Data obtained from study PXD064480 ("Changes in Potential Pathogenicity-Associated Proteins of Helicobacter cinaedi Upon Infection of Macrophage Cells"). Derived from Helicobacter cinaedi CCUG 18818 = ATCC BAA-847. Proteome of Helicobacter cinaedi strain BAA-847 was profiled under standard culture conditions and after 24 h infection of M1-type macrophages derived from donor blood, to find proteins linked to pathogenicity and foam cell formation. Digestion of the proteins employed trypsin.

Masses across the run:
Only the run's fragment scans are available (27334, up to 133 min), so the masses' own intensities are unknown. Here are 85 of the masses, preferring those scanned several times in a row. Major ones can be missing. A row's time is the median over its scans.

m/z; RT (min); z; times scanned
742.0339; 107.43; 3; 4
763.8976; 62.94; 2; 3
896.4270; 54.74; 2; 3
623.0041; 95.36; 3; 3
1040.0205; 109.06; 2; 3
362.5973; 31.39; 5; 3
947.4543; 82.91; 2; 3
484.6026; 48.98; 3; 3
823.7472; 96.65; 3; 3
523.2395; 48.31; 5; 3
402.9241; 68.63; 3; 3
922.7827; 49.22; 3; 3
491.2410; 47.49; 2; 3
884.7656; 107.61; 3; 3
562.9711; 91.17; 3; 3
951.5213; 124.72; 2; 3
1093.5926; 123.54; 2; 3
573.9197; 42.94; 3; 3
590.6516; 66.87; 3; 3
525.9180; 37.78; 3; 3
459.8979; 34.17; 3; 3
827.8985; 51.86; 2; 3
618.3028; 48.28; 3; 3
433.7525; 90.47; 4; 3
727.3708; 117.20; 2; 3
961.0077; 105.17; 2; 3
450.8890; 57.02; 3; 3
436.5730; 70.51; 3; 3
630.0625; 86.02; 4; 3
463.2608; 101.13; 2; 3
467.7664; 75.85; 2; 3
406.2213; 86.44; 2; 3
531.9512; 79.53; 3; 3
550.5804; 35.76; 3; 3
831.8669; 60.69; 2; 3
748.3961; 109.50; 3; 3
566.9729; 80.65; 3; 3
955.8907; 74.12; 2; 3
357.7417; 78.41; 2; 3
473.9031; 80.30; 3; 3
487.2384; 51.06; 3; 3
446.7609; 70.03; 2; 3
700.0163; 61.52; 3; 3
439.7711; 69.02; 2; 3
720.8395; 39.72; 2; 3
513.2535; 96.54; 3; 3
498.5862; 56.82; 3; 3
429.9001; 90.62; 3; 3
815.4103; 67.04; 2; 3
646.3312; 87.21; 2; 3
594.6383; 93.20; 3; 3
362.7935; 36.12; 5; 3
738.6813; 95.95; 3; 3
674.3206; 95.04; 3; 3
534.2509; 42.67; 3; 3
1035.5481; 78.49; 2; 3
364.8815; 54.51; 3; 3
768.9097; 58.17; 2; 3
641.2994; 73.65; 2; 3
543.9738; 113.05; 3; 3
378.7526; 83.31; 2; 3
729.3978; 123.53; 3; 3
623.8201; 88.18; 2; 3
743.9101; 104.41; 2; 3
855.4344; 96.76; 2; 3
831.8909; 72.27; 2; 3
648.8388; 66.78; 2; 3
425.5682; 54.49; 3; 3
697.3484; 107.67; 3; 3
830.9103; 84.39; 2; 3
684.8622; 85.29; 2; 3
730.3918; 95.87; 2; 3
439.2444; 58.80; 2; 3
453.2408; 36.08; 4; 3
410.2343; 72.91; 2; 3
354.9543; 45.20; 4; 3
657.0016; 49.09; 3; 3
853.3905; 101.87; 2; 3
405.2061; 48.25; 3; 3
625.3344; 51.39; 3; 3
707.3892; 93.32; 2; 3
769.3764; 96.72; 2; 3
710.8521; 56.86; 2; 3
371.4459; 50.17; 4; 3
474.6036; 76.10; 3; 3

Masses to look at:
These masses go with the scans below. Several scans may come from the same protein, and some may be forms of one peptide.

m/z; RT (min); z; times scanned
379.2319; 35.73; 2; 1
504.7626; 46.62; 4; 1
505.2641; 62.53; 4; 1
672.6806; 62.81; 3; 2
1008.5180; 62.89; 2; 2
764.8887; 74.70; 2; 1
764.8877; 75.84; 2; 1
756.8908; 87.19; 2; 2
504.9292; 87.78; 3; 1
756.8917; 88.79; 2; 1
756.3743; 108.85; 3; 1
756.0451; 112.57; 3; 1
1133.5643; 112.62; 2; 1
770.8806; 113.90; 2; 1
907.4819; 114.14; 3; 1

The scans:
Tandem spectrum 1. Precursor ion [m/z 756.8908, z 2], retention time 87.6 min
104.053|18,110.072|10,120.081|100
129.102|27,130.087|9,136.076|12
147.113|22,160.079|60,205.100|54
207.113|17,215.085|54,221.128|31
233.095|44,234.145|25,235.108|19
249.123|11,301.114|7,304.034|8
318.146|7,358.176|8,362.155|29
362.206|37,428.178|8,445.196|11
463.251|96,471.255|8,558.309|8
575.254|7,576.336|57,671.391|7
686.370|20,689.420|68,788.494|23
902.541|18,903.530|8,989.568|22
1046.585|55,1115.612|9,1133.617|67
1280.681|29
Top hit: MTFSGSNVLITGASK
Confidence in the match: very strong
Protein: 3-oxoacyl-[acyl-carrier-protein] reductase (fabG, A0AAI8MLH5)
Matched peaks: 104.053: immonium M, 120.081: immonium F, 129.102: y1-H2O, 130.087: y1-NH3, 147.113: y1, 205.100: a2, 207.113: FS-CO internal, 215.085: b2-H2O, 221.128: TF-CO internal, 233.095: b2, 234.145: y2, 235.108: FS internal, 249.123: TF internal, 358.176: GSNV internal, 362.155: b3-H2O, 362.206: y4, 463.251: y5, 558.309: y12-H2O++, 576.336: y6, 689.420: y7, 788.494: y8, 989.568: y10, 1046.585: y11, 1115.612: y12-H2O, 1133.617: y12, 1280.681: y13

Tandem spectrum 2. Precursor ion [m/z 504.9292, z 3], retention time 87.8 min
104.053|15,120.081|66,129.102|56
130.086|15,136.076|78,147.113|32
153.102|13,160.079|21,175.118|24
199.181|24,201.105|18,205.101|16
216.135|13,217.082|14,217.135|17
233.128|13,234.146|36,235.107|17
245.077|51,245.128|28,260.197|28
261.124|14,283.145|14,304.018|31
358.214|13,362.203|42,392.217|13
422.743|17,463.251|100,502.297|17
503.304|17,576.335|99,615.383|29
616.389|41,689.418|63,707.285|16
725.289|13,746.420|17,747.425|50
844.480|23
The same neutral mass as scan 1, at another charge and at about the same time. Recurring here: scan 1's y1, y2, y4, y5, y6 and y7.
Top hit: MTFSGSNVLITGASK
Confidence in the match: very strong
Protein: 3-oxoacyl-[acyl-carrier-protein] reductase (fabG, A0AAI8MLH5)
Matched peaks: 104.053: immonium M, 120.081: immonium F, 129.102: y1-H2O, 130.086: y1-NH3, 147.113: y1, 205.101: a2, 216.135: y2-H2O, 234.146: y2, 235.107: FS internal, 362.203: y4, 463.251: y5, 576.335: y6, 689.418: y7, 707.285: b7-H2O, 725.289: b7

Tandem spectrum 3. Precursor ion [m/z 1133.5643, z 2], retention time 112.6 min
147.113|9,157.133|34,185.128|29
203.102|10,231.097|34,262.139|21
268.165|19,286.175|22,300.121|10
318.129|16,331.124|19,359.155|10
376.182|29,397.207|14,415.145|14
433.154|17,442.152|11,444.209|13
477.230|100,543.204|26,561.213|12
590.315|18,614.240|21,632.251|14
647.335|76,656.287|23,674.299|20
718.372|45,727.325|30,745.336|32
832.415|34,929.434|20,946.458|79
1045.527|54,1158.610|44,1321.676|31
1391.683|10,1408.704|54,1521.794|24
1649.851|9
Top hit: AITESDGALSYLVNNAGITNDK
Confidence in the match: very strong
Protein: 3-oxoacyl-[acyl-carrier-protein] reductase (fabG, A0AAI8MLH5)
Matched peaks: 147.113: y1, 157.133: a2, 185.128: b2, 203.102: TE-CO internal, 231.097: TE internal, 262.139: y2, 268.165: b3-H2O, 286.175: b3, 300.121: TES-H2O internal, 318.129: TES internal, 331.124: TND internal, 359.155: y3-NH3, 376.182: y3, 397.207: b4-H2O, 433.154: TESD internal, 444.209: ITND internal, 477.230: y4, 590.315: y5, 647.335: y6, 656.287: b7-H2O, 674.299: b7, 718.372: y7, 727.325: b8-H2O, 745.336: b8, 832.415: y8, 929.434: y9-NH3, 946.458: y9, 1045.527: y10, 1158.610: y11, 1321.676: y12, 1391.683: y13-NH3, 1408.704: y13, 1521.794: y14, 1649.851: y16

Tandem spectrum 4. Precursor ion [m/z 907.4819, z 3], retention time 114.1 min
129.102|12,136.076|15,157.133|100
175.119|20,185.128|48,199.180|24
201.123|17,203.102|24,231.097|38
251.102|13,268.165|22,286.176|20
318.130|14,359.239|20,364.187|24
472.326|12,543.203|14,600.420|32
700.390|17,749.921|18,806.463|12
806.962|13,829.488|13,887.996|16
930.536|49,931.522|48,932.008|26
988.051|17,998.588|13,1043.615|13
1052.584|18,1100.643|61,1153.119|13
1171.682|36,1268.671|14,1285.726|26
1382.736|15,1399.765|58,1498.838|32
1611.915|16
Top hit: AITESDGALSYLVNNAGITNDKLALR as its M+1 isotope
Confidence in the match: very strong
Protein: 3-oxoacyl-[acyl-carrier-protein] reductase (fabG, A0AAI8MLH5)
Matched peaks: 136.076: immonium Y, 157.133: a2, 175.119: y1, 185.128: b2, 201.123: LS internal, 203.102: TE-CO internal, 231.097: TE internal, 251.102: SY internal, 268.165: b3-H2O, 286.176: b3, 318.130: TES internal, 359.239: y3, 364.187: LSY internal, 472.326: y4, 600.420: y5, 700.390: y13++, 749.921: y14++, 806.463: y15++, 806.962: y15++ 13C, 829.488: y7, 887.996: y16++, 930.536: y8, 988.051: y18++, 1043.615: y9, 1100.643: y10, 1153.119: y22++, 1171.682: y11, 1285.726: y12, 1382.736: y13-NH3, 1399.765: y13, 1498.838: y14, 1611.915: y15

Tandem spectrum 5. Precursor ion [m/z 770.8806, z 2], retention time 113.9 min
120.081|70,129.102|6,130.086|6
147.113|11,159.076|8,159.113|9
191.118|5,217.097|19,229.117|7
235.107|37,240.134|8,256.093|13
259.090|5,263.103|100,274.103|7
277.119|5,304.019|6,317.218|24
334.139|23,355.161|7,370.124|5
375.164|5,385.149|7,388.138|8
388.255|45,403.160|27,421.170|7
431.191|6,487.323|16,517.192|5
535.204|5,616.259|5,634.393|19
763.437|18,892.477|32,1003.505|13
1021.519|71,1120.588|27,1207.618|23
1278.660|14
Top hit: FDASVEEEFVAGLK
Confidence in the match: very strong
Protein: 3-oxoacyl-[acyl-carrier-protein] reductase (fabG, A0AAI8MLH5)
Matched peaks: 120.081: immonium F, 129.102: y1-H2O, 130.086: y1-NH3, 147.113: y1, 159.076: AS internal, 229.117: VE internal, 235.107: a2, 256.093: DAS-H2O internal, 263.103: b2, 274.103: DAS internal, 277.119: EF internal, 317.218: y3, 334.139: b3, 370.124: EEE-H2O internal, 388.138: EEE internal, 388.255: y4, 403.160: b4-H2O, 421.170: b4, 487.323: y5, 535.204: EEEF internal, 634.393: y6, 763.437: y7, 892.477: y8, 1003.505: y9-H2O, 1021.519: y9, 1120.588: y10, 1207.618: y11, 1278.660: y12

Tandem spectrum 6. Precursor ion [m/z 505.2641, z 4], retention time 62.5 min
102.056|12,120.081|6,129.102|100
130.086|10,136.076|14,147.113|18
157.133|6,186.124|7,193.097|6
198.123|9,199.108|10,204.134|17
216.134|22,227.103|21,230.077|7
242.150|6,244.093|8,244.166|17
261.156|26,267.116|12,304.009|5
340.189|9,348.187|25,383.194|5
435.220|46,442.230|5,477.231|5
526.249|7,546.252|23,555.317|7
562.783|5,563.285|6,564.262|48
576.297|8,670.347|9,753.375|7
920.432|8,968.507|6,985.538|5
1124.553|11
Top hit: SKPELADNLKNEIESSGGK as its M+2 isotope
Confidence in the match: very strong
Protein: 3-oxoacyl-[acyl-carrier-protein] reductase (fabG, A0AAI8MLH5)
Matched peaks: 102.056: immonium E, 129.102: y1-H2O, 130.086: y1-NH3, 147.113: y1, 186.124: y2-H2O, 198.123: b2-H2O, 199.108: b2-NH3, 204.134: y2, 216.134: b2, 227.103: PE internal, 230.077: DN internal, 244.093: NE internal, 261.156: y3, 340.189: PEL internal, 348.187: y4, 435.220: y5, 442.230: b4, 526.249: PELAD internal, 546.252: y6-H2O, 555.317: b5, 564.262: y6, 670.347: b12++, 920.432: y9, 968.507: b9

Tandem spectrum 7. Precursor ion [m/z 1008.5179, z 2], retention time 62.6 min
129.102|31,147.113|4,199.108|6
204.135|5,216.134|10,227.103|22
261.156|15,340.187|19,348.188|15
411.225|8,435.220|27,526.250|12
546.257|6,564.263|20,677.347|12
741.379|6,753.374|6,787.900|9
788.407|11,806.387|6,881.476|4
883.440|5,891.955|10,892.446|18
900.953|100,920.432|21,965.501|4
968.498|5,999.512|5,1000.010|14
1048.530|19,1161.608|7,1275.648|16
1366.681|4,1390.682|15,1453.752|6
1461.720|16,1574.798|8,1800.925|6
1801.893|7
Top hit: SKPELADNLKNEIESSGGK
Confidence in the match: very strong
Protein: 3-oxoacyl-[acyl-carrier-protein] reductase (fabG, A0AAI8MLH5)
Matched peaks: 129.102: y1-H2O, 147.113: y1, 199.108: b2-NH3, 204.135: y2, 216.134: b2, 227.103: PE internal, 261.156: y3, 340.187: PEL internal, 348.188: y4, 411.225: PELA internal, 435.220: y5, 526.250: PELAD internal, 546.257: y6-H2O, 564.263: y6, 677.347: y7, 741.379: b7, 787.900: y15++, 788.407: y15++ 13C, 806.387: y8, 891.955: y17-H2O++, 892.446: y17-NH3++, 900.953: y17++, 920.432: y9, 968.498: b9, 999.512: p-H2O++, 1000.010: p-NH3++, 1048.530: y10, 1161.608: y11, 1275.648: y12, 1390.682: y13, 1461.720: y14, 1574.798: y15

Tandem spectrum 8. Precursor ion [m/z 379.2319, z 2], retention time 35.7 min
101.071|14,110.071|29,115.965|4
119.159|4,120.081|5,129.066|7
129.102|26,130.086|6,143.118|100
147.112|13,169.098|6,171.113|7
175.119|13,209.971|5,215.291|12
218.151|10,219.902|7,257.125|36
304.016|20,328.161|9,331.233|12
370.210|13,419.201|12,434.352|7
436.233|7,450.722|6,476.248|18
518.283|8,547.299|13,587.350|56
Top hit: GIGAQIAK
Confidence in the match: moderate
Protein: 3-oxoacyl-[acyl-carrier-protein] reductase (fabG, A0AAI8MLH5), if the peptide is right
Matched peaks: 101.071: immonium Q, 129.066: GA internal, 129.102: y1-H2O, 130.086: y1-NH3, 143.118: a2, 147.112: y1, 171.113: b2, 218.151: y2, 257.125: GAQ internal, 331.233: y3, 370.210: IGAQ internal, 587.350: y6

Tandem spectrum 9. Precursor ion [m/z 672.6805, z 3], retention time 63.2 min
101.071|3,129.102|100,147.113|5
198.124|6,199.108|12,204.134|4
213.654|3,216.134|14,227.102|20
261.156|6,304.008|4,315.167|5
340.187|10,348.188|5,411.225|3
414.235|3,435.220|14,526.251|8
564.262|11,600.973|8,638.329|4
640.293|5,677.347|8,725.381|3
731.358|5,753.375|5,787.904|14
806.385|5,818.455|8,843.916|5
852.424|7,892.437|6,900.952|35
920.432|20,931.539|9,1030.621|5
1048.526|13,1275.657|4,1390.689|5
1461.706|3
Same neutral mass as scan 7, in a different charge state. Recurring here: that scan's y8, y9, y10, y12, y13, y14, y15++ and y17++.
Top hit: SKPELADNLKNEIESSGGK
Confidence in the match: very strong
Protein: 3-oxoacyl-[acyl-carrier-protein] reductase (fabG, A0AAI8MLH5)
Matched peaks: 129.102: y1-H2O, 147.113: y1, 198.124: b2-H2O, 199.108: b2-NH3, 204.134: y2, 216.134: b2, 227.102: PE internal, 261.156: y3, 340.187: PEL internal, 348.188: y4, 411.225: PELA internal, 435.220: y5, 526.251: PELAD internal, 564.262: y6, 600.973: y17+++, 638.329: y12++, 640.293: PELADN internal, 677.347: y7, 731.358: y14++, 787.904: y15++, 806.385: y8, 843.916: y16-NH3++, 852.424: y16++, 892.437: y17-NH3++, 900.952: y17++, 920.432: y9, 1048.526: y10, 1275.657: y12, 1390.689: y13, 1461.706: y14

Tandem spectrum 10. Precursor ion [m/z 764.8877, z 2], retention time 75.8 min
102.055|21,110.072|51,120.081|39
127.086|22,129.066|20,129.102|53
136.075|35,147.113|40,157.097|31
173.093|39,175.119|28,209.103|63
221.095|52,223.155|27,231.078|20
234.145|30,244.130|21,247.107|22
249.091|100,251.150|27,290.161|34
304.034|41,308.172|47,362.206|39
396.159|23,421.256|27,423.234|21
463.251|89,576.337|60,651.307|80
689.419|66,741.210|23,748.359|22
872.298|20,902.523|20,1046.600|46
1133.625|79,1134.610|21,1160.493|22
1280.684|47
Compared with scan 1, the neutral mass is about 15.99 Da heavier. The peaks in common include scan 1's y1, y2, y4, y5, y6, y7, y12 and y13. Shifted by that mass: scan 1's b2 to 249.091.
Top hit: M(ox)TFSGSNVLITGASK
Confidence in the match: very strong
Protein: 3-oxoacyl-[acyl-carrier-protein] reductase (fabG, A0AAI8MLH5)
Matched peaks: 120.081: immonium F, 129.066: GA internal, 129.102: y1-H2O, 147.113: y1, 221.095: a2, 231.078: b2-H2O, 234.145: y2, 249.091: b2, 362.206: y4, 396.159: b3, 463.251: y5, 576.337: y6, 689.419: y7, 902.523: y9, 1133.625: y12, 1280.684: y13

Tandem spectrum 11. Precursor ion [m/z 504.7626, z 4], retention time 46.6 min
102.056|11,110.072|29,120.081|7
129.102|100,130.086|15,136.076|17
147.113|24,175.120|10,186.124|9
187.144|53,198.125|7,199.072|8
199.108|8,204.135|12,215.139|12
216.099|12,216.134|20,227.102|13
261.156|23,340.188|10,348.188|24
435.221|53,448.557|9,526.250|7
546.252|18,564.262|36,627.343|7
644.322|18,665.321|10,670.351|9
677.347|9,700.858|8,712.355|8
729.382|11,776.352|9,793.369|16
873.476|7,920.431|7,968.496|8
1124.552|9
Same neutral mass as scan 7, at another charge, but 16 min earlier. Shared peaks include scan 7's y1, y2, y3, y4, y5, y6, y7 and y9.
Top hit: SKPELADNLKNEIESSGGK
Confidence in the match: very strong
Protein: 3-oxoacyl-[acyl-carrier-protein] reductase (fabG, A0AAI8MLH5)
Matched peaks: 102.056: immonium E, 129.102: y1-H2O, 130.086: y1-NH3, 147.113: y1, 186.124: y2-H2O, 198.125: b2-H2O, 199.108: b2-NH3, 204.135: y2, 216.134: b2, 227.102: PE internal, 261.156: y3, 340.188: PEL internal, 348.188: y4, 435.221: y5, 526.250: PELAD internal, 546.252: y6-H2O, 564.262: y6, 670.351: b12++, 677.347: y7, 920.431: y9, 968.496: b9

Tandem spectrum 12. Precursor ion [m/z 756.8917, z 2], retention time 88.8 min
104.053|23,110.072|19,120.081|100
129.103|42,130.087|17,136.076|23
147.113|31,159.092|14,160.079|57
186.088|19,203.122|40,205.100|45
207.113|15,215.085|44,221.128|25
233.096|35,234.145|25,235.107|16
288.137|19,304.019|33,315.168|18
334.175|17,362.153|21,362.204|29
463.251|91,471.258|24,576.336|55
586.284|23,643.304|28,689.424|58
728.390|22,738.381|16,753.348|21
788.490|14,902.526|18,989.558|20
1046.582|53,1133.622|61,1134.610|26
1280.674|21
Same precursor as scan 1. Recurring here: scan 1's y5, y6, y7, y8, y10, y11, y12 and y13.
Top hit: MTFSGSNVLITGASK
Confidence in the match: very strong
Protein: 3-oxoacyl-[acyl-carrier-protein] reductase (fabG, A0AAI8MLH5)
Matched peaks: 104.053: immonium M, 120.081: immonium F, 129.103: y1-H2O, 130.087: y1-NH3, 147.113: y1, 205.100: a2, 207.113: FS-CO internal, 215.085: b2-H2O, 233.096: b2, 234.145: y2, 235.107: FS internal, 362.153: b3-H2O, 362.204: y4, 463.251: y5, 576.336: y6, 689.424: y7, 788.490: y8, 902.526: y9, 989.558: y10, 1046.582: y11, 1133.622: y12, 1280.674: y13

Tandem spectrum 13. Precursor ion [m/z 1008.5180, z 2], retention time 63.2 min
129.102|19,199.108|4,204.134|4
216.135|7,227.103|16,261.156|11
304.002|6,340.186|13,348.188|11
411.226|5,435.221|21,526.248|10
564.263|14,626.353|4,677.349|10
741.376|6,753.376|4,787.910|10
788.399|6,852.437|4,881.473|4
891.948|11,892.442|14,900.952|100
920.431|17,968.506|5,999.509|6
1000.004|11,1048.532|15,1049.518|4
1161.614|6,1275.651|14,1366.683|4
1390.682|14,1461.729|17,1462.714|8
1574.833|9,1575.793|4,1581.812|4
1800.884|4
The same neutral mass as scan 11, at another charge, but 17 min later. Recurring here: scan 11's b9, y2, y3, y4, y5, y6, y7 and y9.
Top hit: SKPELADNLKNEIESSGGK
Confidence in the match: very strong
Protein: 3-oxoacyl-[acyl-carrier-protein] reductase (fabG, A0AAI8MLH5)
Matched peaks: 129.102: y1-H2O, 199.108: b2-NH3, 204.134: y2, 216.135: b2, 227.103: PE internal, 261.156: y3, 340.186: PEL internal, 348.188: y4, 411.226: PELA internal, 435.221: y5, 526.248: PELAD internal, 564.263: y6, 626.353: b6, 677.349: y7, 741.376: b7, 787.910: y15++, 852.437: y16++, 891.948: y17-H2O++, 892.442: y17-NH3++, 900.952: y17++, 920.431: y9, 968.506: b9, 999.509: p-H2O++, 1000.004: p-NH3++, 1048.532: y10, 1161.614: y11, 1275.651: y12, 1390.682: y13, 1461.729: y14, 1581.812: b14, 1800.884: y17

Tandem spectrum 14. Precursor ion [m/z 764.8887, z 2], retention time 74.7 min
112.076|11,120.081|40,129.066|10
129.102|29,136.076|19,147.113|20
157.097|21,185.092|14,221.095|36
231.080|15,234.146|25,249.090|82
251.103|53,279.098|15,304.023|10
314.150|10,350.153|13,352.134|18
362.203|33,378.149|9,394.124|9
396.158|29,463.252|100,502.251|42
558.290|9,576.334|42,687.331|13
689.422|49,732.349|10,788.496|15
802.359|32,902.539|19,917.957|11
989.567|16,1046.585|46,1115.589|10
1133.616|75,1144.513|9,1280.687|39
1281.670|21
The same precursor as scan 10. The peaks in common include scan 10's y2, y4, y5, y6, y7, y9, y12 and y13.
Top hit: M(ox)TFSGSNVLITGASK
Confidence in the match: very strong
Protein: 3-oxoacyl-[acyl-carrier-protein] reductase (fabG, A0AAI8MLH5)
Matched peaks: 120.081: immonium F, 129.066: GA internal, 129.102: y1-H2O, 147.113: y1, 185.092: b2-CH4SO, 221.095: a2, 231.080: b2-H2O, 234.146: y2, 249.090: b2, 362.203: y4, 378.149: b3-H2O, 396.158: b3, 463.252: y5, 576.334: y6, 689.422: y7, 788.496: y8, 902.539: y9, 989.567: y10, 1046.585: y11, 1133.616: y12, 1280.687: y13

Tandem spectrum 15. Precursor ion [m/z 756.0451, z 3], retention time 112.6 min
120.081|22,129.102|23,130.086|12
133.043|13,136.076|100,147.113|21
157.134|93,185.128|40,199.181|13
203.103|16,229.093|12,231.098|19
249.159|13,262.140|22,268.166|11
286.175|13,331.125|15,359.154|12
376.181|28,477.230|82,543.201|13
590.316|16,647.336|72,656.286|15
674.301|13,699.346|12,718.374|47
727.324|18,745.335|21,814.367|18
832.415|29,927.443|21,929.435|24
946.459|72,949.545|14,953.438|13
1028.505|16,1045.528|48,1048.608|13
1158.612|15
The same neutral mass as scan 3, in a different charge state and at about the same time. Shared peaks include that scan's y4, y5, y6, y7, y8, y9, y10 and y11.
Top hit: AITESDGALSYLVNNAGITNDK
Confidence in the match: very strong
Protein: 3-oxoacyl-[acyl-carrier-protein] reductase (fabG, A0AAI8MLH5)
Matched peaks: 129.102: y1-H2O, 130.086: y1-NH3, 136.076: immonium Y, 147.113: y1, 157.134: a2, 185.128: b2, 203.103: TE-CO internal, 229.093: NN internal, 231.098: TE internal, 262.140: y2, 268.166: b3-H2O, 286.175: b3, 331.125: TND internal, 359.154: y3-NH3, 376.181: y3, 477.230: y4, 590.316: y5, 647.336: y6, 656.286: b7-H2O, 674.301: b7, 718.374: y7, 727.324: b8-H2O, 745.335: b8, 832.415: y8, 927.443: b10-H2O, 929.435: y9-NH3, 946.459: y9, 1028.505: y10-NH3, 1045.528: y10, 1158.612: y11

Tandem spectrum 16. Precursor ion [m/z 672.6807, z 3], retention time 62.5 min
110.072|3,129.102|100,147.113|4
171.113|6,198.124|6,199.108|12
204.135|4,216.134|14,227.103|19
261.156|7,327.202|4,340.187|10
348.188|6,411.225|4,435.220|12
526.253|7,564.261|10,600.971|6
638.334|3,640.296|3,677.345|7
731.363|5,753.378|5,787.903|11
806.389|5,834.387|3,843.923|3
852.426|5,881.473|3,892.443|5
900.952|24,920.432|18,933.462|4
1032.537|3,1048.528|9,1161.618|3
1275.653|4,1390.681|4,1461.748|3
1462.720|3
The same precursor as scan 9. Recurring here: scan 9's y12, y12++, y13, y14++, y15++, y16++, y17++ and y17+++.
Top hit: SKPELADNLKNEIESSGGK
Confidence in the match: very strong
Protein: 3-oxoacyl-[acyl-carrier-protein] reductase (fabG, A0AAI8MLH5)
Matched peaks: 129.102: y1-H2O, 147.113: y1, 198.124: b2-H2O, 199.108: b2-NH3, 204.135: y2, 216.134: b2, 227.103: PE internal, 261.156: y3, 340.187: PEL internal, 348.188: y4, 411.225: PELA internal, 435.220: y5, 526.253: PELAD internal, 564.261: y6, 600.971: y17+++, 638.334: y12++, 640.296: PELADN internal, 677.345: y7, 731.363: y14++, 787.903: y15++, 806.389: y8, 852.426: y16++, 892.443: y17-NH3++, 900.952: y17++, 920.432: y9, 1048.528: y10, 1161.618: y11, 1275.653: y12, 1390.681: y13

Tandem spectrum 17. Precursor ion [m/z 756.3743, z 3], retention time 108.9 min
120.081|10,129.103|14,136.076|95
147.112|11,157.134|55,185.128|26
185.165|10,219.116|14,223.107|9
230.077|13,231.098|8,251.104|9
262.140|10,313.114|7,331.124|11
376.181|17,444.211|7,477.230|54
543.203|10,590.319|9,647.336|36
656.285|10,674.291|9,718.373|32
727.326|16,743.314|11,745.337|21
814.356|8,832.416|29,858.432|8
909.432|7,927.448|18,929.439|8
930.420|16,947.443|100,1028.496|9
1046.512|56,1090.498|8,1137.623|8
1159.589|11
Relative to scan 3, the neutral mass is about 0.99 Da heavier. Recurring here: scan 3's y1, y2, y3, y4, y5, y6, y7 and y8. Moved by the same mass: that scan's y9 to 947.443, y10 to 1046.512, y11 to 1159.589.
Top hit: AITESDGALSYLVN(deam)NAGITNDK
Confidence in the match: very strong
Protein: 3-oxoacyl-[acyl-carrier-protein] reductase (fabG, A0AAI8MLH5)
Matched peaks: 129.103: y1-H2O, 136.076: immonium Y, 147.112: y1, 157.134: a2, 185.128: b2, 223.107: SY-CO internal, 230.077: N(deam)N internal, 231.098: TE internal, 251.104: SY internal, 262.140: y2, 313.114: TND-H2O internal, 331.124: TND internal, 376.181: y3, 444.211: ITND internal, 477.230: y4, 590.319: y5, 647.336: y6, 656.285: b7-H2O, 674.291: b7, 718.373: y7, 727.326: b8-H2O, 745.337: b8, 832.416: y8, 927.448: b10-H2O, 929.439: y9-H2O, 930.420: y9-NH3, 947.443: y9, 1028.496: y10-H2O, 1046.512: y10, 1090.498: b11-H2O, 1159.589: y11

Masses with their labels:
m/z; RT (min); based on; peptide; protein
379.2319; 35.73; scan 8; GIGAQIAK (uncertain); fabG, if the peptide is right
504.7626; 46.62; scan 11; SKPELADNLKNEIESSGGK; fabG
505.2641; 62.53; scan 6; SKPELADNLKNEIESSGGK as its M+2 isotope; fabG
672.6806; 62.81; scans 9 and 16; SKPELADNLKNEIESSGGK; fabG
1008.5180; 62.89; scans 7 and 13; SKPELADNLKNEIESSGGK; fabG
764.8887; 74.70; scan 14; M(ox)TFSGSNVLITGASK; fabG
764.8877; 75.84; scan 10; M(ox)TFSGSNVLITGASK; fabG
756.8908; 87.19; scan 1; MTFSGSNVLITGASK; fabG
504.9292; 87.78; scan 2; MTFSGSNVLITGASK; fabG
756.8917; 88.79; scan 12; MTFSGSNVLITGASK; fabG
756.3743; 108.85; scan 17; AITESDGALSYLVN(deam)NAGITNDK; fabG
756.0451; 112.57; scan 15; AITESDGALSYLVNNAGITNDK; fabG
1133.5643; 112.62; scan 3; AITESDGALSYLVNNAGITNDK; fabG
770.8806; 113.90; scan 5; FDASVEEEFVAGLK; fabG
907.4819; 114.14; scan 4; AITESDGALSYLVNNAGITNDKLALR as its M+1 isotope; fabG

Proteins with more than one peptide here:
- Scans 1, 2, 3, 4, 5, 6, 7, 9, 10, 11, 12, 13, 14, 15, 16 and 17: 5 peptides of 3-oxoacyl-[acyl-carrier-protein] reductase (fabG, A0AAI8MLH5). These scans cover residues 1-15, 38-56 and 62-101 of its 247 residues. Scan 8 may belong here too.